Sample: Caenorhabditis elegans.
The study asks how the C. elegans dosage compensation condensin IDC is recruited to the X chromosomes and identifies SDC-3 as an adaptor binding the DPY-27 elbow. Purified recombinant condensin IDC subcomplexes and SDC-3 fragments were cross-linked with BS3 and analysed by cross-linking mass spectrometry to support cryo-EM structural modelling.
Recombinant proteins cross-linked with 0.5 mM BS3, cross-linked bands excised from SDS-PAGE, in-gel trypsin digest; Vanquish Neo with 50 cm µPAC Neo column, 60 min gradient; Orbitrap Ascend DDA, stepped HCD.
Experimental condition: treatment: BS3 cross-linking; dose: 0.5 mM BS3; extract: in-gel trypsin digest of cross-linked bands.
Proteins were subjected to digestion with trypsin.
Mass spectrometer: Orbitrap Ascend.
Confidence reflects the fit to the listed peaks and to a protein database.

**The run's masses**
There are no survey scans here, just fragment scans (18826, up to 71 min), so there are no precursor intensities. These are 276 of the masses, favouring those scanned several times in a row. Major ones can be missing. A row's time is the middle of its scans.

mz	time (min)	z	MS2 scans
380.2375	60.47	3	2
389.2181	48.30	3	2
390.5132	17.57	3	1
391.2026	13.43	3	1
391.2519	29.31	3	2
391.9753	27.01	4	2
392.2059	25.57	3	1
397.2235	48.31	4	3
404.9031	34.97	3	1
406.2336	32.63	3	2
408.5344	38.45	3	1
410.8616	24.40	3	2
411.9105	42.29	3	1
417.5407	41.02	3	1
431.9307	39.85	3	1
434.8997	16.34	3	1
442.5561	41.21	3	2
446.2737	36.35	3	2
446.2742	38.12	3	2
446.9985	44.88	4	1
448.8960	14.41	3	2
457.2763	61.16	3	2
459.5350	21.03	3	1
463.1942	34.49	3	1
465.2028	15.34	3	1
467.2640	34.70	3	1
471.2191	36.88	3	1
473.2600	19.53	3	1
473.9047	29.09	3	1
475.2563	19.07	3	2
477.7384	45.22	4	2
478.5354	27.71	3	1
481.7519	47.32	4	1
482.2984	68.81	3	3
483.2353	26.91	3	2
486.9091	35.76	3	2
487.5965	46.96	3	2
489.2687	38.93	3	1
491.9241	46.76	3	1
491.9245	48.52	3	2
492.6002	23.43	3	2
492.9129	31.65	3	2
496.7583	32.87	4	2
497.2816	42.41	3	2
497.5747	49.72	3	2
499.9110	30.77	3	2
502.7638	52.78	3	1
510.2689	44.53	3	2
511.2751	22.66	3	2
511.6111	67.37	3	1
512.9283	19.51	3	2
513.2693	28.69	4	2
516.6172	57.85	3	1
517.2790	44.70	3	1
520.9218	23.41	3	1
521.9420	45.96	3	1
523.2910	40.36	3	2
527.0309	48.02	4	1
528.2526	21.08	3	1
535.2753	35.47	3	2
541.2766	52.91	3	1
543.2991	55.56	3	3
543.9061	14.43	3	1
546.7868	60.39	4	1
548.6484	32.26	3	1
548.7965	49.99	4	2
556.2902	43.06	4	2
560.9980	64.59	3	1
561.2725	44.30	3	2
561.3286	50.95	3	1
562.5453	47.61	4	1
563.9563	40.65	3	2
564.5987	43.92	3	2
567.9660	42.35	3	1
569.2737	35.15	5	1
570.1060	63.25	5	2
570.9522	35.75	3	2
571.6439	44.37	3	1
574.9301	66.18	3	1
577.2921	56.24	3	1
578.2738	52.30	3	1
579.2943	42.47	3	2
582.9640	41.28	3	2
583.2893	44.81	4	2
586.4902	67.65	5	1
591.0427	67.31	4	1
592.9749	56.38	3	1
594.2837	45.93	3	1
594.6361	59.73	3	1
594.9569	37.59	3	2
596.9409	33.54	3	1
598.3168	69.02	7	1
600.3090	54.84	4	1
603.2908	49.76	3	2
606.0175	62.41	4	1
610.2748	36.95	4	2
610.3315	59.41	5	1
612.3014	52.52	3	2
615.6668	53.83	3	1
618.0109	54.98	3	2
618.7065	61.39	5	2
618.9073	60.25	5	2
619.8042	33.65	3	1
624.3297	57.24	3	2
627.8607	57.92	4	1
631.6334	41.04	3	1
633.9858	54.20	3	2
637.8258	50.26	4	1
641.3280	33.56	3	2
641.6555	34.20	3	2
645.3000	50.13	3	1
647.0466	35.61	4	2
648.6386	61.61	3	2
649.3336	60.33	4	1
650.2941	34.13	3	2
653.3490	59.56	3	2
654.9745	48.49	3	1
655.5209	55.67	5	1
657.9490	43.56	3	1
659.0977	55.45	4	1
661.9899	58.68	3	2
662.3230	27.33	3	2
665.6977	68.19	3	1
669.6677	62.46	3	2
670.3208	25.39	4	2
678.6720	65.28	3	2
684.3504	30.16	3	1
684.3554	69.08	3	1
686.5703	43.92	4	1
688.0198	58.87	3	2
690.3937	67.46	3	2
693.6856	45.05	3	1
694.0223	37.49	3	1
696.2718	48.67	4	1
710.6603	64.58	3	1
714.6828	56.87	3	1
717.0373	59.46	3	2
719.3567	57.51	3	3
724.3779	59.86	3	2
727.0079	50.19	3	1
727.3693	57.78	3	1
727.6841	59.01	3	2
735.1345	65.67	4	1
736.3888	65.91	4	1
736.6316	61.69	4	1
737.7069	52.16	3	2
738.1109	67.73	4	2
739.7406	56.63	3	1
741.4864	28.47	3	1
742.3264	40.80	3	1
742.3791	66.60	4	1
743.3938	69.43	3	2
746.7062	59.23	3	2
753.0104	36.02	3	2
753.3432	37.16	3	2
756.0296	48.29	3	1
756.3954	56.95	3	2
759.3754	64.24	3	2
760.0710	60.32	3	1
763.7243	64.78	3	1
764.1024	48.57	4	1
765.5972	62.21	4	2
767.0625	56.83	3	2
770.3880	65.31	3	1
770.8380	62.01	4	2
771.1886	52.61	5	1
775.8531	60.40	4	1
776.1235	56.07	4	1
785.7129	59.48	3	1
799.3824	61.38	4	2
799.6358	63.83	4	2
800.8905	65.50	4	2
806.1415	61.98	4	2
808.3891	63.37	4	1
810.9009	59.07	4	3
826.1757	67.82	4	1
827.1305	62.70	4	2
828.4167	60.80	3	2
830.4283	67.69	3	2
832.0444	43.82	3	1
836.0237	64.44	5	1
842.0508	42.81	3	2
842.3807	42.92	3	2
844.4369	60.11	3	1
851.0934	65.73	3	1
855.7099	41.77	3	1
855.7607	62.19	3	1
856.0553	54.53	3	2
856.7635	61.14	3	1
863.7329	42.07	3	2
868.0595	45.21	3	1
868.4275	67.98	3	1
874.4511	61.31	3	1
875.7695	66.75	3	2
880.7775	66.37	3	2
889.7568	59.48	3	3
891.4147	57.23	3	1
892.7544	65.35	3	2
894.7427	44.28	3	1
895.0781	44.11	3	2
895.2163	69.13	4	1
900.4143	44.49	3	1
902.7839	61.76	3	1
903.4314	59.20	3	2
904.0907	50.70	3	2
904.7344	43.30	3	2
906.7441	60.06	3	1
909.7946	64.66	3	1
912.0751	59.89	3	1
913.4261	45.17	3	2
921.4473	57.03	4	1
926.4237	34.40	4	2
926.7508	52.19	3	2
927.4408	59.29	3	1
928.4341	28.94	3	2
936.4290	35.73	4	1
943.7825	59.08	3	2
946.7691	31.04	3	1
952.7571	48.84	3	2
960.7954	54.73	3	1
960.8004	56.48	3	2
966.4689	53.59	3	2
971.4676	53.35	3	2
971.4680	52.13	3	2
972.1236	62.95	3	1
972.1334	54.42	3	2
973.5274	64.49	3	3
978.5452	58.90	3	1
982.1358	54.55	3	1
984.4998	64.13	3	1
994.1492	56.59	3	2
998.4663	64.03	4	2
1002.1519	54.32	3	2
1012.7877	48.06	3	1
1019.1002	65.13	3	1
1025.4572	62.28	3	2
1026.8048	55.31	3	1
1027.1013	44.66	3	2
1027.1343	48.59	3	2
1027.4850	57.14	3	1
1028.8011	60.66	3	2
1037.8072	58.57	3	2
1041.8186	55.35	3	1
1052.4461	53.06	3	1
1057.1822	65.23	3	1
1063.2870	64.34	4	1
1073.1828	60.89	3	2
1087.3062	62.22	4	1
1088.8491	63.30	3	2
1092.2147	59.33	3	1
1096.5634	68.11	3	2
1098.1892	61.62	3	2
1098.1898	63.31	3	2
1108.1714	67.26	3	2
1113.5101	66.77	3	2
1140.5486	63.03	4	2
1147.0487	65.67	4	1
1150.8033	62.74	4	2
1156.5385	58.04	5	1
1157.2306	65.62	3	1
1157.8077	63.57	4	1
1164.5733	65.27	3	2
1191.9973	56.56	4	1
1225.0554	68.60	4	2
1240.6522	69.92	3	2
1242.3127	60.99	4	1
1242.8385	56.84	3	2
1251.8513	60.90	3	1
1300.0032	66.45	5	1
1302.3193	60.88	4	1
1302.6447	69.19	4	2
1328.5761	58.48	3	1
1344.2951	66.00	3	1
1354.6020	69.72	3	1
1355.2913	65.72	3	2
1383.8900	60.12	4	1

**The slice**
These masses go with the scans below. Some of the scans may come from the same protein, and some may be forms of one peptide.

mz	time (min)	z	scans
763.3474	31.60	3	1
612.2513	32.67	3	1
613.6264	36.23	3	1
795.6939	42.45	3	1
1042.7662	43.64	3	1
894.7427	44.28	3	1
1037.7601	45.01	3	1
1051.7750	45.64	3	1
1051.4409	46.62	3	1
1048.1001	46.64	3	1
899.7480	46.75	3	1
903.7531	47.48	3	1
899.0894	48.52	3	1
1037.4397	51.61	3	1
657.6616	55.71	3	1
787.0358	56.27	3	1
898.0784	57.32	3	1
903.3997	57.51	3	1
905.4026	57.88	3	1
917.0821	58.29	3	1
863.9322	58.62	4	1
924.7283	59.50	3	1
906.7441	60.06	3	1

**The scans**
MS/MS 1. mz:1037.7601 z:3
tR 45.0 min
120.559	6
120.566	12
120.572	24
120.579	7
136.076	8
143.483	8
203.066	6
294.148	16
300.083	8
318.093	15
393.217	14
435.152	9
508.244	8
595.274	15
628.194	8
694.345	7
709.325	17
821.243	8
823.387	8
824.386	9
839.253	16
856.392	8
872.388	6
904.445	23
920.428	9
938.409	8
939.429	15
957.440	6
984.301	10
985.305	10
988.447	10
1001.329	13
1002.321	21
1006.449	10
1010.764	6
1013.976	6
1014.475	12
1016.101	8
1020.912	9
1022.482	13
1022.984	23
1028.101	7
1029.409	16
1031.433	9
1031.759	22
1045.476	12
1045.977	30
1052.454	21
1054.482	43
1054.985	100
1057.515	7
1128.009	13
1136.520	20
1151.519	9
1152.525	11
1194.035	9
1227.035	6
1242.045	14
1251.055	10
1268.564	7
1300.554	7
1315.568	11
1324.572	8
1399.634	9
Matches: {"SDDYMN(deam)NYPGDRPADFTVNDEVSDVM(ox)K": "very weak, 30%", "SDDYMNN(deam)YPGDRPADFTVNDEVSDVM(ox)K": "very weak, 25%", "SDDYMNNYPGDRPADFTVNDEVSDVM(ox)K isolated at M+1": "very weak, 10%"}
Assigned peaks for the first candidate:
- y19^2 isotope, 1054.985
- y19^2, 1054.482
- y19-NH3^2, 1045.977
- y19-CH4SO^2 isotope, 1022.984
- precursor-H2O^3, 1031.759
- y9, 1052.454
- y2, 294.148
- y5, 595.274
- b3, 318.093
- y3, 393.217
- y22-NH3^2, 1242.045
- y19-CH4SO^2, 1022.482
- y19-H2O^2, 1045.476
- y10 isotope, 1152.525
- y10, 1151.519
- y7 isotope, 824.386
- y12, 1399.634
- y4, 508.244
- y7, 823.387
- y8, 938.409
- b3-H2O, 300.083
- Y immonium, 136.076
- y6, 694.345
- b2, 203.066

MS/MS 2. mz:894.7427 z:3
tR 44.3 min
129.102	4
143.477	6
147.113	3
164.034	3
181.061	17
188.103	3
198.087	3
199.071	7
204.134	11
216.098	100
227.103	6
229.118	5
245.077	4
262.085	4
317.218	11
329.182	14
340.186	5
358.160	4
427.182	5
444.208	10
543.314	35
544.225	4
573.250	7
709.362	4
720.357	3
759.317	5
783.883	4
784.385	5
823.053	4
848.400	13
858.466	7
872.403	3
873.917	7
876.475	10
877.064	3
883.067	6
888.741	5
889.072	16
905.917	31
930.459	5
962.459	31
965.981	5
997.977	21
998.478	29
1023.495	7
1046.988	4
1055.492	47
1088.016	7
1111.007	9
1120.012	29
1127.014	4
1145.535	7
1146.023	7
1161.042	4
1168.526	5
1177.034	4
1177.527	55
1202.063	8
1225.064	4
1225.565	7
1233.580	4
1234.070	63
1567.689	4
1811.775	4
Matches: {"SQLDEN(deam)AIDEQESYRNM(ox)VPEIGK": "very strong, 98%"}
Assigned peaks:
- b2, 216.098
- y21^2, 1234.070
- y20^2, 1177.527
- y18^2, 1055.492
- y5, 543.314
- y16^2, 962.459
- y15^2, 905.917
- y17^2 isotope, 998.478
- y19^2, 1120.012
- y17^2, 997.977
- precursor-NH3^3, 889.072
- b3, 329.182
- y14^2, 848.400
- y3, 317.218
- y2, 204.134
- b4, 444.208
- y19-H2O^2, 1111.007
- y21-CH4SO^2, 1202.063
- b2-NH3, 199.071
- b5, 573.250
- y19-CH4SO^2, 1088.016
- y21-NH3^2, 1225.565
- y15-CH4SO^2, 873.917
- y18-CH4SO^2, 1023.495
- internal PE, 227.103
- internal PEI, 340.186
- b4-NH3, 427.182
- y13^2 isotope, 784.385
- y17-CH4SO^2, 965.981
- y16-CH4SO^2, 930.459
- b7, 759.317
- internal LD, 229.118
- precursor-H2O^3, 888.741
- y20-H2O^2, 1168.526
- y21^3, 823.053
- y1-H2O, 129.102
- y18-NH3^2, 1046.988
- internal NM(ox), 262.085
- y13^2, 783.883
- internal DE, 245.077
- internal LDE, 358.160
- y21-H2O^2, 1225.064
- a2, 188.103
- b8, 872.403
- b2-H2O, 198.087
- y1, 147.113

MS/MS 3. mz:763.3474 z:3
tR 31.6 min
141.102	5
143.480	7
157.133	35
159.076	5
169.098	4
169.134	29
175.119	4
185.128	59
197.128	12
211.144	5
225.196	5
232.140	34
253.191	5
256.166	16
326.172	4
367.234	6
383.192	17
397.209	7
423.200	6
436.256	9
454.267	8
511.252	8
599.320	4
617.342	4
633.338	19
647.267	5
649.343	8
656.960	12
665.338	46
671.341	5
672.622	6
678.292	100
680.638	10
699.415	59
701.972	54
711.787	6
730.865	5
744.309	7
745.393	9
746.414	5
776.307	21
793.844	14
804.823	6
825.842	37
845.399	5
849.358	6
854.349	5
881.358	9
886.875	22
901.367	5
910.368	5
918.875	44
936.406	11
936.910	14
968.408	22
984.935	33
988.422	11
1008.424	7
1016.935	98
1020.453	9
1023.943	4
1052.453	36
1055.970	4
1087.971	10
Matches: {"LAAPVE(cam)VEEM(ox)EGDNNRNDGR": "moderate, 70%"}
Assigned peaks:
- y17^3, 678.292
- y17^2, 1016.935
- b2, 185.128
- y18^3, 701.972
- y15^2, 918.875
- y14^2, 825.842
- y18^2, 1052.453
- a2, 157.133
- y2, 232.140
- y17-CH4SO^2, 984.935
- internal PV-CO, 169.134
- y15-CH4SO^2, 886.875
- y16^2, 968.408
- y13^2, 776.307
- internal PVE(cam), 383.192
- b3, 256.166
- y16-CH4SO^2 isotope, 936.910
- y14-CH4SO^2, 793.844
- internal PV, 197.128
- y16-CH4SO^2, 936.406
- y19^2, 1087.971
- y18-CH4SO^2, 1020.453
- y13-CH4SO^2, 744.309
- y17-NH3^2, 1008.424
- y12^2, 711.787
- y7^2, 423.200
- y15-NH3^2, 910.368
- internal AP-CO, 141.102
- y7, 845.399
- y11^2, 647.267
- y19-CH4SO^2, 1055.970
- y1, 175.119
- internal AP, 169.098

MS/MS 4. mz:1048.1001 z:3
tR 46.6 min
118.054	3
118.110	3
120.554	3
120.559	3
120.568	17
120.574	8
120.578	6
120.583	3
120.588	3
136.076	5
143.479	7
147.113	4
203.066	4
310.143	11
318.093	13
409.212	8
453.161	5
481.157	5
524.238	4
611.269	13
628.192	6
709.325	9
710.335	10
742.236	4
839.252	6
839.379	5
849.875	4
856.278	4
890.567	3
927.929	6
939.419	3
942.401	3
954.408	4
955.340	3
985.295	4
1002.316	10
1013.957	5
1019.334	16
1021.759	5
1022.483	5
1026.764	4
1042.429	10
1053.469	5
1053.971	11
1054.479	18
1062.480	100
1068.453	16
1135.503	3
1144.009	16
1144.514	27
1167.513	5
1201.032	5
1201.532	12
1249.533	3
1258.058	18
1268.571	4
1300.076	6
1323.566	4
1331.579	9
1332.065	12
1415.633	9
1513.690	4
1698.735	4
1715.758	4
Matches: {"SDDYM(ox)NNYPGDRPADFTVNDEVSDVM(diox)K": "strong, 90%"}
Assigned peaks:
- y19^2, 1062.480
- y20^2 isotope, 1144.514
- y19-NH3^2 isotope, 1054.479
- y22^2, 1258.058
- y9, 1068.453
- y20^2, 1144.009
- b8, 1019.334
- b3, 318.093
- y5, 611.269
- y21^2 isotope, 1201.532
- y19-NH3^2, 1053.971
- y2, 310.143
- y6, 710.335
- precursor-NH3^3, 1042.429
- b8-NH3, 1002.316
- y23^2, 1331.579
- y12, 1415.633
- y3, 409.212
- b5, 628.192
- y16^2, 927.929
- b7-NH3, 839.252
- y10, 1167.513
- y7, 839.379
- y21^2, 1201.032
- y19-H2O^2, 1053.469
- y18^2, 1013.957
- Y immonium, 136.076
- a4, 453.161
- b4, 481.157
- b7, 856.278
- y4, 524.238
- precursor-CH4SO^3, 1026.764
- y15^2, 849.875
- y8, 954.408
- y11, 1268.571
- b6, 742.236
- y1, 147.113
- b2, 203.066
- y15, 1698.735
- y22-NH3^2, 1249.533
- y20-NH3^2, 1135.503
- b8-CH4SO, 955.340
- y24^3, 942.401

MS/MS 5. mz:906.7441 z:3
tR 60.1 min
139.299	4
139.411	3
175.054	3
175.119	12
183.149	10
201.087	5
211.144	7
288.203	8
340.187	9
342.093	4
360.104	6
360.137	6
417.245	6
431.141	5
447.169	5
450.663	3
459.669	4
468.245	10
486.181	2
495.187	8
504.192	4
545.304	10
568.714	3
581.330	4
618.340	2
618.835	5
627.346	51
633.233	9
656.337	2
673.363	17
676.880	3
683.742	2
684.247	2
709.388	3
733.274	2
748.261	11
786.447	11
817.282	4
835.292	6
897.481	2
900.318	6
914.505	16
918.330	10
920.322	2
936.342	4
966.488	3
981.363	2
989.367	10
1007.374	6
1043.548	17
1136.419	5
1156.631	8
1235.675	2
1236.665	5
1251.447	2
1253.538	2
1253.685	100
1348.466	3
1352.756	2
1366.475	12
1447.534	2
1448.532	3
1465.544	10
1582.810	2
Matches: {"(ac)-MWSGEDSTAEDDVPLEQIQQEIR": "weak, 60%"}
Assigned peaks:
- y10, 1253.685
- y10^2, 627.346
- y8, 1043.548
- y5, 673.363
- y7, 914.505
- b12, 1366.475
- y1, 175.119
- b6, 748.261
- y6, 786.447
- b13, 1465.544
- internal PLEQ, 468.245
- b8-H2O, 918.330
- y4, 545.304
- internal PL-CO, 183.149
- b9-H2O, 989.367
- internal PLE, 340.187
- b5, 633.233
- y2, 288.203
- y9, 1156.631
- internal PL, 211.144
- internal EDD, 360.104
- y3, 417.245
- b2, 360.137
- b9, 1007.374
- b7, 835.292
- b3, 447.169
- internal AEDD, 431.141
- y10-NH3, 1236.665
- b10, 1136.419
- internal AE, 201.087
- y10-NH3^2, 618.835
- b8, 936.342
- b4, 504.192
- internal EDD-H2O, 342.093
- b7-H2O, 817.282
- internal PLEQI, 581.330
- y11^2, 676.880
- internal PLEQIQ, 709.388
- b13-H2O isotope, 1448.532
- b12-H2O, 1348.466
- y10-H2O, 1235.675
- b13-H2O, 1447.534
- b11, 1251.447
- y5-NH3, 656.337
- y13, 1582.810
- b4-H2O, 486.181
- y7-NH3, 897.481
- y11, 1352.756
- y10-H2O^2, 618.340

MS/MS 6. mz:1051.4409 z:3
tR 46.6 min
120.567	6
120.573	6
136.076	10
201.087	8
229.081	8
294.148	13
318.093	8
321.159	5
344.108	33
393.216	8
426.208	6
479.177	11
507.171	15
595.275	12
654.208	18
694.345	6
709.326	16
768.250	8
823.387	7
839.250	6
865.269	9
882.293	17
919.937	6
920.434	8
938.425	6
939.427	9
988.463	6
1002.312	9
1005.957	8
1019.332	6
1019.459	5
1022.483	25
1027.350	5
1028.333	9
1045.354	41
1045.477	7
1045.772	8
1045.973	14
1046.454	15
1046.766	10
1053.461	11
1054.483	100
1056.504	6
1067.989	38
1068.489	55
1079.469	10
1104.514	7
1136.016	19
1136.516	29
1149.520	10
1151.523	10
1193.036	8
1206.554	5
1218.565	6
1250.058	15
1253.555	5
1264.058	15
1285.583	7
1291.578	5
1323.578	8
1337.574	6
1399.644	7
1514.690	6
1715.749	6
Matches: {"(ac)-SDDYMNNYPGDRPADFTVNDEVSDVM(ox)K": "very weak, 30%"}
Assigned peaks:
- y19^2, 1054.483
- b8, 1045.354
- y20^2 isotope, 1136.516
- y19-CH4SO^2, 1022.483
- y20^2, 1136.016
- b5, 654.208
- b7, 882.293
- y22^2, 1250.058
- y19-NH3^2, 1045.973
- y2, 294.148
- y5, 595.275
- Y immonium, 136.076
- y10, 1151.523
- b7-NH3, 865.269
- b8-NH3, 1028.333
- y3, 393.216
- y21^2, 1193.036
- y18^2, 1005.957
- precursor-NH3^3, 1045.772
- y16^2 isotope, 920.434
- b6, 768.250
- y7, 823.387
- y12, 1399.644
- y19-H2O^2, 1045.477
- y9-CH4SO, 988.463
- y6, 694.345
- y16^2, 919.937
- internal PGDR, 426.208
- b8-H2O, 1027.350

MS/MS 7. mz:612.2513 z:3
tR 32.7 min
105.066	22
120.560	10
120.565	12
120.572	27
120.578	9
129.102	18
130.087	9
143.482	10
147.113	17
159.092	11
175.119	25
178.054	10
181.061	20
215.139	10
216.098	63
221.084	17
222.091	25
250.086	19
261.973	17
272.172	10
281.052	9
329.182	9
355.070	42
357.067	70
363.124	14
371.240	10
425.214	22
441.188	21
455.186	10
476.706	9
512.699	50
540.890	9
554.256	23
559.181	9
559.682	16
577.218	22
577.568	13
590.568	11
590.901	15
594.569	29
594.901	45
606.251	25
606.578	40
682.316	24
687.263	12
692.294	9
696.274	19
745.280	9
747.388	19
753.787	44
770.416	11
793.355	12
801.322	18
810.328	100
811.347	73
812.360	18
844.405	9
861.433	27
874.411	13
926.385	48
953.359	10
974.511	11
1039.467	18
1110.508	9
Relative to scan 2, the neutral mass is about 847.47 Da lighter. The peaks in common include that scan's b2 and b3. Shifted by that mass, divided by the ion's charge: that scan's y19^2 to 696.274 (y11^2 here), y20^2 to 753.787 (y12^2 here), y21^2 to 810.328 (y13^2 here).
Matches: {"SQLDENAIDEQESYR + a calcium ion in place of two protons (+37.947 Da) (site open)": "strong, 90%"}
Assigned peaks:
- y13^2, 810.328
- b2, 216.098
- y7, 926.385
- y12^2, 753.787
- precursor-NH3^3, 606.578
- precursor-H2O^3, 606.251
- y1, 175.119
- y5, 682.316
- y4, 554.256
- y3, 425.214
- y11^2, 696.274
- y8, 1039.467
- y13-H2O^2, 801.322
- y6-H2O, 793.355
- y11-H2O^2, 687.263
- y7-NH3^2, 455.186
- y9, 1110.508
- y12-NH3^2, 745.280
- b3, 329.182

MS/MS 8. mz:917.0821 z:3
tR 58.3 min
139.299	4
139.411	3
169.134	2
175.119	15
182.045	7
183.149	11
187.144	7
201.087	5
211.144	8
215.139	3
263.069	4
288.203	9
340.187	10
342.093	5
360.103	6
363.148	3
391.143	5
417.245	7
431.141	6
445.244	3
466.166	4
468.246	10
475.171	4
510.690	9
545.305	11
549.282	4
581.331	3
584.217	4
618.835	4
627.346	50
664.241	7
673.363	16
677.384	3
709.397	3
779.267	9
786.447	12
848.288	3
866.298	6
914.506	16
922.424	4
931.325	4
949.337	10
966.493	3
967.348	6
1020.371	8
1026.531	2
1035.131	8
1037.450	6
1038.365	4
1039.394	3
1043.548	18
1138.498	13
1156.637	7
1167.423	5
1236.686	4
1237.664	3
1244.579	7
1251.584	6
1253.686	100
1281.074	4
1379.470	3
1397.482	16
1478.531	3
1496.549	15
Matches: {"(cam)-M(ox)WSGEDSTAEDDVPLEQIQQEIR": "very weak, 30%", "(cam)-MW(ox)SGEDSTAEDDVPLEQIQQEIR": "very weak, 15%", "M(ox)WSGE(cam)DSTAEDDVPLEQIQQEIR": "very weak, 10%"}
The peaks do not settle the modification site.
Assigned peaks for the first candidate:
- y10, 1253.686
- y10^2, 627.346
- y8, 1043.548
- y5, 673.363
- b12, 1397.482
- y7, 914.506
- y1, 175.119
- b13, 1496.549
- y6, 786.447
- internal PL-CO, 183.149
- y4, 545.305
- internal PLEQ, 468.246
- b8-H2O, 949.337
- internal PLE, 340.187
- b6, 779.267
- y2, 288.203
- b9-H2O, 1020.371
- internal PL, 211.144
- y9, 1156.637
- b5, 664.241
- y3, 417.245
- internal EDD, 360.103
- b7, 866.298
- internal AEDD, 431.141
- b8, 967.348
- b2, 391.143
- internal EDD-H2O, 342.093
- b10, 1167.423
- internal AE, 201.087
- y10-NH3^2, 618.835
- a2, 363.148
- internal PLEQI, 581.331
- b7-H2O, 848.288
- b13-H2O, 1478.531
- b12-H2O, 1379.470
- y8-NH3, 1026.531

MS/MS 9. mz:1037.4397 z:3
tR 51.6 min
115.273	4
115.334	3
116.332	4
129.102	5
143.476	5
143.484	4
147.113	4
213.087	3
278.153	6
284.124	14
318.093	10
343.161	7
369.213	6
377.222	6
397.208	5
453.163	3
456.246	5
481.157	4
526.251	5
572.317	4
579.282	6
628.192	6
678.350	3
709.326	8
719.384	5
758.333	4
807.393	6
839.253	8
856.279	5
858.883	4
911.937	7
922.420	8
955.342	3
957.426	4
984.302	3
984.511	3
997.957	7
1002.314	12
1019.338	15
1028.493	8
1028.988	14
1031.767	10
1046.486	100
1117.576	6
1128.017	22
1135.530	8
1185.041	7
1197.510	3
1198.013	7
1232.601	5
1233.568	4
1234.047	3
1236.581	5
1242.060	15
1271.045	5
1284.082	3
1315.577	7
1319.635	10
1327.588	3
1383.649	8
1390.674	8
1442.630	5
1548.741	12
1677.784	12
Against scan 4, the neutral mass is about 31.98 Da lighter. Shared peaks include that scan's b3, b4, b5, b7, b8 and y1. Moved by the same mass: that scan's y3 to 377.222, y5 to 579.282, y6 to 678.350, y7 to 807.393, y8 to 922.420.
Matches: {"SDDYM(ox)NNYPGDRPADFTVNDEVSDVMK": "very strong, 99%"}
Assigned peaks:
- y19^2, 1046.486
- y20^2, 1128.017
- y22^2, 1242.060
- b8, 1019.338
- internal PAD, 284.124
- b8-NH3, 1002.314
- precursor-NH3^3, 1031.767
- b3, 318.093
- b7-NH3, 839.253
- y10, 1135.530
- y8, 922.420
- y12, 1383.649
- y21^2, 1185.041
- y18^2, 997.957
- y23^2, 1315.577
- y16^2, 911.937
- y7, 807.393
- y2, 278.153
- b5, 628.192
- y5, 579.282
- y3, 377.222
- y11, 1236.581
- y1-H2O, 129.102
- b7, 856.279
- b4, 481.157
- y1, 147.113
- y6, 678.350
- b8-CH4SO, 955.342
- a4, 453.163

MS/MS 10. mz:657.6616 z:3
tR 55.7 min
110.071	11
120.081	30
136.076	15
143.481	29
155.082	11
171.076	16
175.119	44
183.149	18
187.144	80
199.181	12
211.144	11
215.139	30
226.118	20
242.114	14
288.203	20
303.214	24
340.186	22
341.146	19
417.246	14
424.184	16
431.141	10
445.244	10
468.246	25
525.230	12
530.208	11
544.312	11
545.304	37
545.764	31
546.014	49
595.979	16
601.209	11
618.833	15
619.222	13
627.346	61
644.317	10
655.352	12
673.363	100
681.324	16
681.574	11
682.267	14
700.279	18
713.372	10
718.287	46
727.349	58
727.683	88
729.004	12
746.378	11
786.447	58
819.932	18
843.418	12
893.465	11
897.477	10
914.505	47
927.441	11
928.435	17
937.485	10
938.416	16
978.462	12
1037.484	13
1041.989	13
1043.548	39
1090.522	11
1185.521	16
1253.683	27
Matches: {"STAEDDVPLEQIQQEIR": "very strong, 99%"}
Assigned peaks:
- y5, 673.363
- y10^2, 627.346
- y6, 786.447
- y7, 914.505
- b7, 718.287
- y1, 175.119
- y8, 1043.548
- y4, 545.304
- y10, 1253.683
- internal PLEQ, 468.246
- internal PLE, 340.186
- y2, 288.203
- b7-H2O, 700.279
- internal PL-CO, 183.149
- b9, 928.435
- b11, 1185.521
- b2-H2O, 171.076
- y10-NH3^2, 618.833
- b3-H2O, 242.114
- y3, 417.246
- b6, 619.222
- y5-H2O, 655.352
- b6-H2O, 601.209
- internal PL, 211.144
- y7-NH3, 897.477
- internal AEDD, 431.141

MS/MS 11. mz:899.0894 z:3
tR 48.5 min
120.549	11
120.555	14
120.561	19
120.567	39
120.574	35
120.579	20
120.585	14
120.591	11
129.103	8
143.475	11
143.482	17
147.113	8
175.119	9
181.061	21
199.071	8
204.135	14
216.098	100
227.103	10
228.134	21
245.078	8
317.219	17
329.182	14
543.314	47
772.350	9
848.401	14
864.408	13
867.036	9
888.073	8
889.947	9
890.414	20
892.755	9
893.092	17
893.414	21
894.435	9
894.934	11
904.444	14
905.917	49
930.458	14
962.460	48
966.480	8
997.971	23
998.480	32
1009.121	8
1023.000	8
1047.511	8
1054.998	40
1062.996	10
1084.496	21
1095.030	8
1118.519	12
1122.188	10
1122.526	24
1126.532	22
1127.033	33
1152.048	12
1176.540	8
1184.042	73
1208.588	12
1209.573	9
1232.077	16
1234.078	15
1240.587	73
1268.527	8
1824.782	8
Relative to scan 2, this peptide measures about 13.04 Da heavier. Shared peaks include scan 2's y1, y2, y3, y5, y14^2, y15^2, y16^2 and y17^2. Shifted by that mass, divided by the ion's charge: scan 2's b7 to 772.350, y19^2 to 1126.532, y20^2 to 1184.042, y21^2 to 1240.587.
Matches: {"SQLDE(me)NAIDEQESYRNM(ox)VPEIGK": "strong, 90%"}
Assigned peaks:
- b2, 216.098
- y20^2, 1184.042
- y21^2, 1240.587
- y15^2, 905.917
- y16^2, 962.460
- y5, 543.314
- y18^2, 1054.998
- y19^2 isotope, 1127.033
- y17^2 isotope, 998.480
- y17^2, 997.971
- y19^2, 1126.532
- precursor-NH3^3, 893.414
- precursor-H2O^3, 893.092
- y3, 317.219
- y21-NH3^2, 1232.077
- y16-CH4SO^2, 930.458
- b3, 329.182
- y2, 204.135
- y14^2, 848.401
- y20-CH4SO^2, 1152.048
- y21-CH4SO^2, 1208.588
- internal PE, 227.103
- b7, 772.350
- y18-CH4SO^2, 1023.000
- b2-NH3, 199.071
- y1-H2O, 129.103
- y1, 147.113
- internal DE, 245.078

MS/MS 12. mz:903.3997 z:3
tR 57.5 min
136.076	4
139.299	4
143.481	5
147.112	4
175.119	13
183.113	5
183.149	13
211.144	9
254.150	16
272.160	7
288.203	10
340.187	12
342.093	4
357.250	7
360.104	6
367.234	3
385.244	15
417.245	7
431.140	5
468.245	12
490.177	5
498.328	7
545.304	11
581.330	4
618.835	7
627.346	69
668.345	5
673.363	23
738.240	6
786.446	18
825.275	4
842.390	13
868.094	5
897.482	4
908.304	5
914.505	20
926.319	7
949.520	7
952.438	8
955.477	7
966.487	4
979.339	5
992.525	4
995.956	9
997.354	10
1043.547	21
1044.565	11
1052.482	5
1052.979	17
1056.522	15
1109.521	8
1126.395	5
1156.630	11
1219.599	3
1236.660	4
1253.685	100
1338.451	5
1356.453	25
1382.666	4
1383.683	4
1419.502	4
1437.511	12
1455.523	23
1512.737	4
Compared with scan 10, this peptide measures about 737.21 Da heavier. Shared peaks include that scan's y3, y4, y5, y6, y7, y8, y10 and y10^2. Shifted by that mass: that scan's b6 to 1356.453 (b12 here), b7 to 1455.523 (b13 here).
Matches: {"M(diox)WSGEDSTAEDDVPLEQIQQEIR": "weak, 60%", "MW(diox)SGEDSTAEDDVPLEQIQQEIR": "very weak, 25%"}
The peaks do not settle the modification site.
Assigned peaks for the first candidate:
- y10, 1253.685
- y10^2, 627.346
- b12, 1356.453
- b13, 1455.523
- y5, 673.363
- y8, 1043.547
- y7, 914.505
- y6, 786.446
- y1, 175.119
- internal PL-CO, 183.149
- internal PLE, 340.187
- b13-H2O, 1437.511
- internal PLEQ, 468.245
- y4, 545.304
- y9, 1156.630
- y2, 288.203
- b9, 997.354
- internal PL, 211.144
- y10-NH3^2, 618.835
- y3, 417.245
- b8, 926.319
- b6, 738.240
- internal EDD, 360.104
- internal AEDD, 431.140
- b12-H2O, 1338.451
- b8-H2O, 908.304
- b9-H2O, 979.339
- b10, 1126.395
- b7, 825.275
- y10-NH3, 1236.660
- internal PLEQI, 581.330
- y7-NH3, 897.482
- internal EDD-H2O, 342.093

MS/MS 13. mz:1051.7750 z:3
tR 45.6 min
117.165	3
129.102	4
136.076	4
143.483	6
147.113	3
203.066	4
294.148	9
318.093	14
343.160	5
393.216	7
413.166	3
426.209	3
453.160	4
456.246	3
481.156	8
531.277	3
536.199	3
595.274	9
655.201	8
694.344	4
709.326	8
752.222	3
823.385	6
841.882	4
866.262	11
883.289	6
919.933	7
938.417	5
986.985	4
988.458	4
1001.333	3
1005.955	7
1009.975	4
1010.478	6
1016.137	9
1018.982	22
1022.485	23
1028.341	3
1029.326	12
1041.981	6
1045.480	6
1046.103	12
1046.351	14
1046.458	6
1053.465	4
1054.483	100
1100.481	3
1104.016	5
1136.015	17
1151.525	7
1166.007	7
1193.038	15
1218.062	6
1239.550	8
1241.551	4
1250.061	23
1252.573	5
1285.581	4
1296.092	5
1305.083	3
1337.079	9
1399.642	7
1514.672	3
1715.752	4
Matches: not identified

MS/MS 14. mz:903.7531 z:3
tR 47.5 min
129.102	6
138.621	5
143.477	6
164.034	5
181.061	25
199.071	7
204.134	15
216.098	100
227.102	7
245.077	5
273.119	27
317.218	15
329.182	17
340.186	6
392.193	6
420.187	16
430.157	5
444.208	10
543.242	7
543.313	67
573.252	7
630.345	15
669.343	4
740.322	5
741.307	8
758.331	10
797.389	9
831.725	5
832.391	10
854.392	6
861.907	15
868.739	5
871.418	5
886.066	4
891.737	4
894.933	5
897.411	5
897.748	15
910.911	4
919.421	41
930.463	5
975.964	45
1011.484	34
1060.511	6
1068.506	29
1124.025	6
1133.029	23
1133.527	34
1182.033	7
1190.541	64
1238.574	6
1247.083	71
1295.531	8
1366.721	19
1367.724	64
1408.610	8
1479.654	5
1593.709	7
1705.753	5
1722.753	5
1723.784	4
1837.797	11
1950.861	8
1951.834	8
Compared with scan 11, this peptide measures about 13.99 Da heavier. Shared peaks include that scan's b2, b3, y2, y3 and y5. Moved by the same mass, divided by the ion's charge: that scan's y19^2 to 1133.527.
Matches: {"SQLDENAIDEQES(fo)YRNM(ox)VPEIGK": "moderate, 75%"}
Assigned peaks:
- b2, 216.098
- y5, 543.313
- y19^2, 1133.527
- b3, 329.182
- y2, 204.134
- precursor-H2O^3, 897.748
- y3, 317.218
- b4, 444.208
- b7, 758.331
- b7-NH3, 741.307
- b2-NH3, 199.071
- y20-H2O^2, 1182.033
- b5, 573.252
- internal PEI, 340.186
- y21-H2O^2, 1238.574
- y1-H2O, 129.102
- b8-NH3, 854.392
- internal DENA, 430.157
- b8, 871.418
- b7-H2O, 740.322
- y14, 1723.784
- y15-H2O^2, 910.911

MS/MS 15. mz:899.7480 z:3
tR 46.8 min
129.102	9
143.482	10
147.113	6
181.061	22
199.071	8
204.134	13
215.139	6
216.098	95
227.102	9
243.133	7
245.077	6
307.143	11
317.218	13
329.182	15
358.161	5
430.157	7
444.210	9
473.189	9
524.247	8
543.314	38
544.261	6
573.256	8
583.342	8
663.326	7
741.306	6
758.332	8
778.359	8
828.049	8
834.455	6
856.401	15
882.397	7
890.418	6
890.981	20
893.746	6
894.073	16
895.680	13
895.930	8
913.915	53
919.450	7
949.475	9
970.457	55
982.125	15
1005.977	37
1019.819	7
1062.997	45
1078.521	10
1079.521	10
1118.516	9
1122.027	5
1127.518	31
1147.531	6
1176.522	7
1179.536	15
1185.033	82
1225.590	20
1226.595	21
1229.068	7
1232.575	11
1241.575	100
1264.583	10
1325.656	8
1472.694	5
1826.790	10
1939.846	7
Relative to scan 11, this peptide measures about 1.98 Da heavier. The peaks in common include that scan's b2, b3, y1, y2, y3 and y5. Moved by the same mass, divided by the ion's charge: that scan's y19^2 to 1127.518, y20^2 to 1185.033, y21^2 to 1241.575.
Matches: {"SQLDENAIDEQESYRNM(diox)VPEIGK": "strong, 85%"}
Assigned peaks:
- y21^2, 1241.575
- b2, 216.098
- y20^2, 1185.033
- y16^2, 970.457
- y15^2, 913.915
- y18^2, 1062.997
- y5, 543.314
- y17^2, 1005.977
- y19^2, 1127.518
- precursor-NH3^3, 894.073
- b3, 329.182
- y14^2, 856.401
- y3, 317.218
- y2, 204.134
- y21-H2O^2, 1232.575
- internal PE, 227.102
- b4, 444.210
- y19-H2O^2, 1118.516
- y1-H2O, 129.102
- b7, 758.332
- y11, 1325.656
- b2-NH3, 199.071
- y21^3, 828.049
- b5, 573.256
- y20-NH3^2, 1176.522
- y8, 919.450
- internal EI, 243.133
- y11^2, 663.326
- internal DENA, 430.157
- b7-NH3, 741.306
- internal DE, 245.077
- internal EI-CO, 215.139
- precursor-H2O^3, 893.746
- y1, 147.113
- internal LDE, 358.161

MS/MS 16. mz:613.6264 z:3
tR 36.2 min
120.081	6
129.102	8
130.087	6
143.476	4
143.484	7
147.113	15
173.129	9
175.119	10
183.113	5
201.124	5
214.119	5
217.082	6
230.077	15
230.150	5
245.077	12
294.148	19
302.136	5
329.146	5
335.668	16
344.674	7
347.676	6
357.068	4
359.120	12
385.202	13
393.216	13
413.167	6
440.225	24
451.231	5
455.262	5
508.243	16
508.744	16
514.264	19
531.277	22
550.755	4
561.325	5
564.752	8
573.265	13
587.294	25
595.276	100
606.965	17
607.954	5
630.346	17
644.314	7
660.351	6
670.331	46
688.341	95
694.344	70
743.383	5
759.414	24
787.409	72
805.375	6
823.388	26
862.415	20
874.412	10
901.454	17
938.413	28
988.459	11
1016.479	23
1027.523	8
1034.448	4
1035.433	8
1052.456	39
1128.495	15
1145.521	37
Matches: {"RPADFTVNDEVSDVM(ox)K": "very strong, 99%"}
Assigned peaks:
- y5, 595.276
- b6, 688.341
- b7, 787.409
- y6, 694.344
- b6-H2O, 670.331
- y9, 1052.456
- b10, 1145.521
- y8, 938.413
- y7, 823.388
- b5, 587.294
- b4, 440.225
- a7, 759.414
- b9, 1016.479
- y5-CH4SO, 531.277
- y2, 294.148
- y6-CH4SO, 630.346
- b8, 901.454
- b9^2, 508.744
- y4, 508.243
- b6-H2O^2, 335.668
- b10-NH3, 1128.495
- internal ND, 230.077
- y1, 147.113
- b7-H2O^2, 385.202
- y3, 393.216
- b10^2, 573.265
- internal DE, 245.077
- internal NDE, 359.120
- y9-CH4SO, 988.459
- y8-CH4SO, 874.412
- internal TV-CO, 173.129
- y1-H2O, 129.102
- y9-NH3, 1035.433
- b10-NH3^2, 564.752
- b6^2, 344.674
- F immonium, 120.081
- a6, 660.351
- y7-H2O, 805.375
- y1-NH3, 130.087
- y6^2, 347.676
- internal DE-CO, 217.082
- internal VND, 329.146
- internal TV-H2O, 183.113
- y2-CH4SO, 230.150
- internal VSD, 302.136
- b8^2, 451.231
- internal VN, 214.119
- internal TV, 201.124
- precursor-NH3^3, 607.954
- y9-H2O, 1034.448

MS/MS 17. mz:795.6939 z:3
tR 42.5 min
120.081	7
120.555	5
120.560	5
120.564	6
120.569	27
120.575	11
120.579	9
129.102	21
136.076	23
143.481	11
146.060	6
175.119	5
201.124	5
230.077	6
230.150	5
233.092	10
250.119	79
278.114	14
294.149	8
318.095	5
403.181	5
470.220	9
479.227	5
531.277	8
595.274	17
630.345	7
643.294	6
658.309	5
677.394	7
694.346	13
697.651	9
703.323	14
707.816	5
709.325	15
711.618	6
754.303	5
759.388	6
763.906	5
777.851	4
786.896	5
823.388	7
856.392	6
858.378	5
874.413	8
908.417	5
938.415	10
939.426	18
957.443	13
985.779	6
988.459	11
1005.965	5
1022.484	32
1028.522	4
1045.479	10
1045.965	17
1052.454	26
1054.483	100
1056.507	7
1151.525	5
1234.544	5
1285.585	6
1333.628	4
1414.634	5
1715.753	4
Compared with scan 16, the neutral mass is about 546.20 Da heavier. The peaks in common include scan 16's y2, y5, y6, y7, y8 and y9. Moved by the same mass: that scan's b6 to 1234.544 (b11 here), b7 to 1333.628 (b12 here).
Matches: {"NYPGDRPADFTVNDEVSDVM(ox)K": "very strong, 99%"}
Assigned peaks:
- y19^2, 1054.483
- a2, 250.119
- y19-CH4SO^2, 1022.484
- y9, 1052.454
- Y immonium, 136.076
- y1-H2O, 129.102
- b17^2, 939.426
- y19-NH3^2, 1045.965
- y5, 595.274
- b2, 278.114
- b6, 703.323
- y6, 694.346
- y9-CH4SO, 988.459
- y8, 938.415
- y19-H2O^2, 1045.479
- y8-CH4SO, 874.413
- y5-CH4SO, 531.277
- y2, 294.149
- y7, 823.388
- F immonium, 120.081
- y6-CH4SO, 630.345
- y7-CH4SO, 759.388
- internal ND, 230.077
- y10, 1151.525
- y2-CH4SO, 230.150
- y18^2, 1005.965
- b12-H2O^2, 658.309
- internal TV, 201.124
- b11, 1234.544
- b12, 1333.628

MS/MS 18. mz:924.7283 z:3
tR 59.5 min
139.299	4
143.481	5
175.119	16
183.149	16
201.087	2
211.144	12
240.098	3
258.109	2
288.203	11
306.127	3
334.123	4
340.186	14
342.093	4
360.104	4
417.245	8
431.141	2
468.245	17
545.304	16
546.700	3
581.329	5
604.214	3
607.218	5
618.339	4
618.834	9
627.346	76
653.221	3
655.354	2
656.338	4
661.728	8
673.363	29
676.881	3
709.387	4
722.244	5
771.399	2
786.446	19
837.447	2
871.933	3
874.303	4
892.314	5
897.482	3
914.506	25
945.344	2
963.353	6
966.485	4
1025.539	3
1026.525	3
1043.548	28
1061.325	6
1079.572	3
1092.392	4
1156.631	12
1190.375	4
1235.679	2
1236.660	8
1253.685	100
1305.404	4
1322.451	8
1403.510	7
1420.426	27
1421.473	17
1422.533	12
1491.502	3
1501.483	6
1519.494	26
Compared with scan 10, the neutral mass is about 801.20 Da heavier. The peaks in common include scan 10's y3, y4, y5, y6, y7, y8, y10 and y10^2. Shifted by that mass: that scan's b6 to 1420.426 (b12 here), b7 to 1519.494 (b13 here).
Matches: {"M(ox)WSGEDS(ph)TAEDDVPLEQIQQEIR": "moderate, 70%", "M(ox)WSGEDST(ph)AEDDVPLEQIQQEIR": "very weak, 20%", "MW(ox)SGEDS(ph)TAEDDVPLEQIQQEIR": "very weak, 5%"}
The peaks do not settle the modification site.
Assigned peaks for the first candidate:
- y10, 1253.685
- y10^2, 627.346
- y5, 673.363
- y8, 1043.548
- b12, 1420.426
- b13, 1519.494
- y7, 914.506
- y6, 786.446
- internal PLEQ, 468.245
- y4, 545.304
- internal PL-CO, 183.149
- y1, 175.119
- internal PLE, 340.186
- internal PL, 211.144
- y9, 1156.631
- y2, 288.203
- y10-NH3^2, 618.834
- b12-H3PO4, 1322.451
- y10-NH3, 1236.660
- y3, 417.245
- b9, 1061.325
- b9-H3PO4, 963.353
- b13-H2O, 1501.483
- b8-H3PO4, 892.314
- internal PLEQI, 581.329
- b5, 607.218
- b6, 722.244
- b11, 1305.404
- internal EDD-H2O, 342.093
- b2, 334.123
- y5-NH3, 656.338
- y10-H2O^2, 618.339
- internal PLEQIQ, 709.387
- b10, 1190.375
- b10-H3PO4, 1092.392
- internal EDD, 360.104
- y8-NH3, 1026.525
- y7-NH3, 897.482
- a2, 306.127
- y11^2, 676.881
- y8-H2O, 1025.539
- a13, 1491.502
- internal EQ-H2O, 240.098
- y5-H2O, 655.354
- y10-H2O, 1235.679
- internal AEDD, 431.141
- internal EQ, 258.109
- internal AE, 201.087

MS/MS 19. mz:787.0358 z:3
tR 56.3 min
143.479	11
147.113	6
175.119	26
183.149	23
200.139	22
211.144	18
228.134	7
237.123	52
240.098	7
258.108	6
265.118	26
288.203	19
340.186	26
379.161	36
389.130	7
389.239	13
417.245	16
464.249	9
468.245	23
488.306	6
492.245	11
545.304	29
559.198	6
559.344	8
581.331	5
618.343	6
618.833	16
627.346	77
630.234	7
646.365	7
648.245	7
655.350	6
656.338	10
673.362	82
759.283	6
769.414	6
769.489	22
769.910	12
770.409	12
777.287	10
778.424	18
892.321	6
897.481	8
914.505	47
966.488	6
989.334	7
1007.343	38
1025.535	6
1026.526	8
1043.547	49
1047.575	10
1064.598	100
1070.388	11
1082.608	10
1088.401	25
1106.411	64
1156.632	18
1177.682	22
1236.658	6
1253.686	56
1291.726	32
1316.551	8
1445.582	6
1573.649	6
Compared with scan 10, this peptide measures about 388.12 Da heavier. The peaks in common include that scan's y2, y3, y4, y5, y7, y8, y10 and y10^2. Moved by the same mass: scan 10's b6 to 1007.343 (b10 here), b7 to 1106.411 (b11 here), b9 to 1316.551 (b13 here), b11 to 1573.649 (b15 here).
Matches: {"SGEDSTAEDDVPLEQIQQEIR": "very strong, 99%"}
Assigned peaks:
- y5, 673.362
- y10^2, 627.346
- b11, 1106.411
- y10, 1253.686
- y8, 1043.547
- y7, 914.505
- b10, 1007.343
- y4, 545.304
- internal PLE, 340.186
- y1, 175.119
- b11-H2O, 1088.401
- internal PLEQ, 468.245
- internal PL-CO, 183.149
- y2, 288.203
- y9, 1156.632
- internal PL, 211.144
- y10-NH3^2, 618.833
- y3, 417.245
- y5-NH3, 656.338
- b8, 777.287
- b13, 1316.551
- y8-NH3, 1026.526
- y7-NH3, 897.481
- b4, 389.130
- internal EQ-H2O, 240.098
- b7, 648.245
- b10-H2O, 989.334
- b7-H2O, 630.234
- internal EQ, 258.108
- y5-H2O, 655.350
- y10-NH3, 1236.658
- y6-NH3, 769.414
- b15, 1573.649
- b6-H2O, 559.198
- b9, 892.321
- b14, 1445.582
- y10-H2O^2, 618.343
- b8-H2O, 759.283
- y8-H2O, 1025.535
- internal PLEQI, 581.331

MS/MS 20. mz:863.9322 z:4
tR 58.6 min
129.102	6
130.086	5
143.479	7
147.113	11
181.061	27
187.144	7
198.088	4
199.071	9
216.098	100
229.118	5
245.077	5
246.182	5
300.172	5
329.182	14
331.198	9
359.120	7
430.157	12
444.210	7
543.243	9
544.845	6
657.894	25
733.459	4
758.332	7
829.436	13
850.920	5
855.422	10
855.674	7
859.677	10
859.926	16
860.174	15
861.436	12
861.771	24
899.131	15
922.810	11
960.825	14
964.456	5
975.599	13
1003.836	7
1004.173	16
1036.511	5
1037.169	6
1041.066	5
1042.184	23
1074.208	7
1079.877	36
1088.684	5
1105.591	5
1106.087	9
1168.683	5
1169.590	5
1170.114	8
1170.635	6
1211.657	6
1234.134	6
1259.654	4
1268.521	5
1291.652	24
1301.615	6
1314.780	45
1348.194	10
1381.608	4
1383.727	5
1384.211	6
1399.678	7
Against scan 11, the neutral mass is about 757.45 Da heavier. Shared peaks include scan 11's b2, b3 and y1.
Matches: {"SQLDENAIDEQESYRNM(ox)VPEIGK(cam)NLFLVK": "moderate, 70%"}
Assigned peaks:
- b2, 216.098
- y11, 1314.780
- y27^3, 1079.877
- y11^2, 657.894
- y21^2, 1291.652
- y21^3 isotope, 861.771
- y26^3, 1042.184
- precursor-NH3^4 isotope, 859.926
- y25^3 isotope, 1004.173
- precursor-NH3^4 2nd isotope, 860.174
- y22^3, 899.131
- y24^3, 960.825
- b3, 329.182
- y8, 975.599
- internal DENA, 430.157
- y21^3, 861.436
- y23^3, 922.810
- y1, 147.113
- precursor-NH3^4, 859.677
- y22^2, 1348.194
- y18^2 isotope, 1106.087
- b2-NH3, 199.071
- b7, 758.332
- y25^3, 1003.836
- b4, 444.210
- internal DEN, 359.120
- y1-H2O, 129.102
- y20^2, 1234.134
- y9^2, 544.845
- internal LD, 229.118
- y2, 246.182
- internal DE, 245.077
- y9, 1088.684
- y18^2, 1105.591
- y17^2, 1041.066
- y1-NH3, 130.086
- b2-H2O, 198.088
- y21-CH4SO^2, 1259.654
- y6, 733.459

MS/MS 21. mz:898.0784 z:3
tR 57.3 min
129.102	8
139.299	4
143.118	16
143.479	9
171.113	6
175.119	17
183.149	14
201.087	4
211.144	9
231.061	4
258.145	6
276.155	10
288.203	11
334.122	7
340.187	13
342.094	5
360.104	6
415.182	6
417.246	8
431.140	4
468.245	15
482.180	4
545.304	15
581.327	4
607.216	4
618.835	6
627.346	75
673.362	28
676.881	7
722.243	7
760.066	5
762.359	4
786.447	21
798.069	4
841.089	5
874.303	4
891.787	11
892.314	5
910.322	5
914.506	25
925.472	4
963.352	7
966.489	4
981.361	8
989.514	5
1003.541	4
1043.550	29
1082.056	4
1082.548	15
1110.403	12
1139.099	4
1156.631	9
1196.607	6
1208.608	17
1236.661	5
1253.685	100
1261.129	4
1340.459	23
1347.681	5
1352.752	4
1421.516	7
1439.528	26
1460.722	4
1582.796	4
Compared with scan 19, this peptide measures about 333.13 Da heavier. The peaks in common include that scan's y3, y4, y5, y7, y8, y9, y10 and y10^2. Shifted by that mass: that scan's b4 to 722.243 (b6 here), b7 to 981.361 (b9 here), b8 to 1110.403 (b10 here), b10 to 1340.459 (b12 here), b11 to 1439.528 (b13 here).
Matches: {"M(ox)WSGEDSTAEDDVPLEQIQQEIR": "strong, 90%"}
Assigned peaks:
- y10, 1253.685
- y10^2, 627.346
- y8, 1043.550
- y5, 673.362
- b13, 1439.528
- y7, 914.506
- b12, 1340.459
- y6, 786.447
- y1, 175.119
- y4, 545.304
- internal PLEQ, 468.245
- internal PL-CO, 183.149
- internal PLE, 340.187
- b10, 1110.403
- y2, 288.203
- y9, 1156.631
- internal PL, 211.144
- b9, 981.361
- y3, 417.246
- y11^2, 676.881
- b6, 722.243
- b9-H2O, 963.352
- b13-H2O, 1421.516
- b2, 334.122
- y10-NH3^2, 618.835
- internal EDD, 360.104
- b8-H2O, 892.314
- y10-NH3, 1236.661
- internal EDD-H2O, 342.094
- b8, 910.322
- y11, 1352.752
- b5, 607.216
- internal DD, 231.061
- y13, 1582.796
- internal PLEQI, 581.327
- internal AE, 201.087
- internal AEDD, 431.140

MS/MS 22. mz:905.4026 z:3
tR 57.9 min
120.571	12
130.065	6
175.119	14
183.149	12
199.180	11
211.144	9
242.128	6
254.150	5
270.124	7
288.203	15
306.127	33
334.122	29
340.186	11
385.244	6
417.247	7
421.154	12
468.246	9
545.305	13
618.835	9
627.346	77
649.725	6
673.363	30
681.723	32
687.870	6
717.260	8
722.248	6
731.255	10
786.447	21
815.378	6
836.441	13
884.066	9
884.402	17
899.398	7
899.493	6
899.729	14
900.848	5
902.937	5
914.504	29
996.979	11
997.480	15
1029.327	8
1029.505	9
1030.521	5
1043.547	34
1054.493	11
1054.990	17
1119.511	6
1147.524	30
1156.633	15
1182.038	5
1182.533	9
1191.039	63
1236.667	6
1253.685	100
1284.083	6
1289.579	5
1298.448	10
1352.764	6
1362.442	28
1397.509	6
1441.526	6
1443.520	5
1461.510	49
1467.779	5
Against scan 21, this peptide measures about 21.97 Da heavier. Recurring here: that scan's y5, y6, y7, y8, y9, y10, y10^2 and y11. Shifted by that mass: scan 21's b12 to 1362.442, b13 to 1461.510.
Matches: {"M(ox)WSGEDSTAEDDVPLEQIQQEIR with a sodium ion in place of a proton (+21.982 Da); the site is not settled": "moderate, 80%", "MW(ox)SGEDSTAEDDVPLEQIQQEIR plus a sodium ion in place of a proton (+21.982 Da), site not determined": "very weak, 10%"}
The peaks do not settle the modification site.
Assigned peaks for the first candidate:
- y10, 1253.685
- y10^2, 627.346
- y21^2, 1191.039
- b13, 1461.510
- y8, 1043.547
- a2, 306.127
- y5, 673.363
- y20^2, 1147.524
- b2, 334.122
- y7, 914.504
- b12, 1362.442
- y6, 786.447
- y18^2 isotope, 1054.990
- precursor-CH4SO^3 isotope, 884.402
- y9, 1156.633
- y2, 288.203
- y17^2 isotope, 997.480
- y1, 175.119
- precursor-NH3^3, 899.729
- y4, 545.305
- internal PL-CO, 183.149
- b3, 421.154
- y17^2, 996.979
- y18^2, 1054.493
- internal PLE, 340.186
- b12-CH4SO, 1298.448
- internal PL, 211.144
- internal PLEQ, 468.246
- y21-NH3^2, 1182.533
- precursor-CH4SO^3, 884.066
- y10-NH3^2, 618.835
- y3, 417.247
- precursor-H2O^3, 899.398
- b2-CH4SO, 270.124
- b13-CH4SO, 1397.509
- b6, 722.248
- y22^2, 1284.083
- y10-NH3, 1236.667
- y11, 1352.764
- y21-H2O^2, 1182.038
- y12, 1467.779
- y15^2, 902.937

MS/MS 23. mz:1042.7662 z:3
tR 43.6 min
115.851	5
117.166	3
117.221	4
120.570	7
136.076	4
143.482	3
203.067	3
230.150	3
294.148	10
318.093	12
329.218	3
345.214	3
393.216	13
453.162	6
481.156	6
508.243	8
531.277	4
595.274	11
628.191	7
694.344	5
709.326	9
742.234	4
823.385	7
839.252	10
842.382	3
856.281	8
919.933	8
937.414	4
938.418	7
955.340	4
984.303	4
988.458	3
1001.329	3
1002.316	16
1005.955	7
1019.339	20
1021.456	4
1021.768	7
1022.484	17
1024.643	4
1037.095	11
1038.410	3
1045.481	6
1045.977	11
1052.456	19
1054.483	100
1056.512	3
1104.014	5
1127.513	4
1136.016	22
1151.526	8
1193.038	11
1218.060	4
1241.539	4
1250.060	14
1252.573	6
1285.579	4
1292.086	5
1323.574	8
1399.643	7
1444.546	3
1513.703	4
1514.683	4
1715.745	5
Compared with scan 9, the neutral mass is about 15.98 Da heavier. Shared peaks include that scan's b3, b4, b5, b7 and b8. Shifted by that mass: scan 9's y5 to 595.274, y6 to 694.344, y7 to 823.385, y8 to 938.418, y10 to 1151.526.
Matches: {"SDDYM(ox)NNYPGDRPADFTVNDEVSDVM(ox)K": "very strong, 99%"}
Assigned peaks:
- y19^2, 1054.483
- y20^2, 1136.016
- b8, 1019.339
- y9, 1052.456
- y19-CH4SO^2, 1022.484
- b8-NH3, 1002.316
- y22^2, 1250.060
- y3, 393.216
- b3, 318.093
- precursor-NH3^3, 1037.095
- y19-NH3^2, 1045.977
- y21^2, 1193.038
- y5, 595.274
- b7-NH3, 839.252
- y2, 294.148
- y10, 1151.526
- y16^2, 919.933
- y4, 508.243
- b7, 856.281
- y23^2, 1323.574
- b5, 628.191
- y18^2, 1005.955
- y8, 938.418
- y12, 1399.643
- y7, 823.385
- y11, 1252.573
- y19-H2O^2, 1045.481
- b4, 481.156
- a4, 453.162
- y6, 694.344
- y20-CH4SO^2, 1104.014
- b6, 742.234
- y22-CH4SO^2, 1218.060
- y22-NH3^2, 1241.539
- Y immonium, 136.076
- b8-CH4SO, 955.340
- y5-CH4SO, 531.277
- b8-H2O, 1001.329
- b12, 1444.546
- y2-CH4SO, 230.150
- y3-CH4SO, 329.218
- b2, 203.067
- y9-CH4SO, 988.458

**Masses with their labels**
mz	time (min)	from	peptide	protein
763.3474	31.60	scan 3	LAAPVE(cam)VEEM(ox)EGDNNRNDGR (uncertain)	dpy-26, if the peptide is right
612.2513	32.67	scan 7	SQLDENAIDEQESYR with a calcium ion in place of two protons (+37.947 Da); the site is not settled	dpy-26
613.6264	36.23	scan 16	RPADFTVNDEVSDVM(ox)K	dpy-26
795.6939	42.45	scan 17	NYPGDRPADFTVNDEVSDVM(ox)K	dpy-26
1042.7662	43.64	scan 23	SDDYM(ox)NNYPGDRPADFTVNDEVSDVM(ox)K	dpy-26
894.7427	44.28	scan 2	SQLDEN(deam)AIDEQESYRNM(ox)VPEIGK	dpy-26
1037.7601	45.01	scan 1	SDDYMN(deam)NYPGDRPADFTVNDEVSDVM(ox)K (only a guess)	dpy-26, if the peptide is right
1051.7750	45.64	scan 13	unknown	-
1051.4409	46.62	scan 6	(ac)-SDDYMNNYPGDRPADFTVNDEVSDVM(ox)K (only a guess)	dpy-26, if the peptide is right
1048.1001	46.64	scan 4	SDDYM(ox)NNYPGDRPADFTVNDEVSDVM(diox)K	dpy-26
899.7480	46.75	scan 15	SQLDENAIDEQESYRNM(diox)VPEIGK	dpy-26
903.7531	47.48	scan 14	SQLDENAIDEQES(fo)YRNM(ox)VPEIGK (uncertain)	dpy-26, if the peptide is right
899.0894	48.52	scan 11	SQLDE(me)NAIDEQESYRNM(ox)VPEIGK	dpy-26
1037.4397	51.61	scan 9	SDDYM(ox)NNYPGDRPADFTVNDEVSDVMK	dpy-26
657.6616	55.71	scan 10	STAEDDVPLEQIQQEIR	dpy-26
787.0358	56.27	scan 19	SGEDSTAEDDVPLEQIQQEIR	dpy-26
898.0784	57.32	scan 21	M(ox)WSGEDSTAEDDVPLEQIQQEIR	dpy-26
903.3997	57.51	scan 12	M(diox)WSGEDSTAEDDVPLEQIQQEIR (site uncertain)	dpy-26
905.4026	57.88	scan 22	M(ox)WSGEDSTAEDDVPLEQIQQEIR + a sodium ion in place of a proton (+21.982 Da) (site open) (site uncertain)	dpy-26
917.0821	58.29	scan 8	(cam)-M(ox)WSGEDSTAEDDVPLEQIQQEIR (only a guess)	dpy-26, if the peptide is right
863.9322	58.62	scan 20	SQLDENAIDEQESYRNM(ox)VPEIGK(cam)NLFLVK (uncertain)	dpy-26, if the peptide is right
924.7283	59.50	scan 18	M(ox)WSGEDS(ph)TAEDDVPLEQIQQEIR (site uncertain)	dpy-26
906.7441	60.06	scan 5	(ac)-MWSGEDSTAEDDVPLEQIQQEIR (uncertain)	dpy-26, if the peptide is right

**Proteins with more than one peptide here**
- Scans 2, 4, 7, 9, 10, 11, 12, 15, 16, 17, 18, 19, 21, 22 and 23: 8 peptides of Condensin complex subunit dpy-26 (dpy-26, G5EGE9). These scans cover residues 554-576 and 583-632 of its 1263 residues. Scans 1, 3, 5, 6, 8, 14 and 20 may belong here too.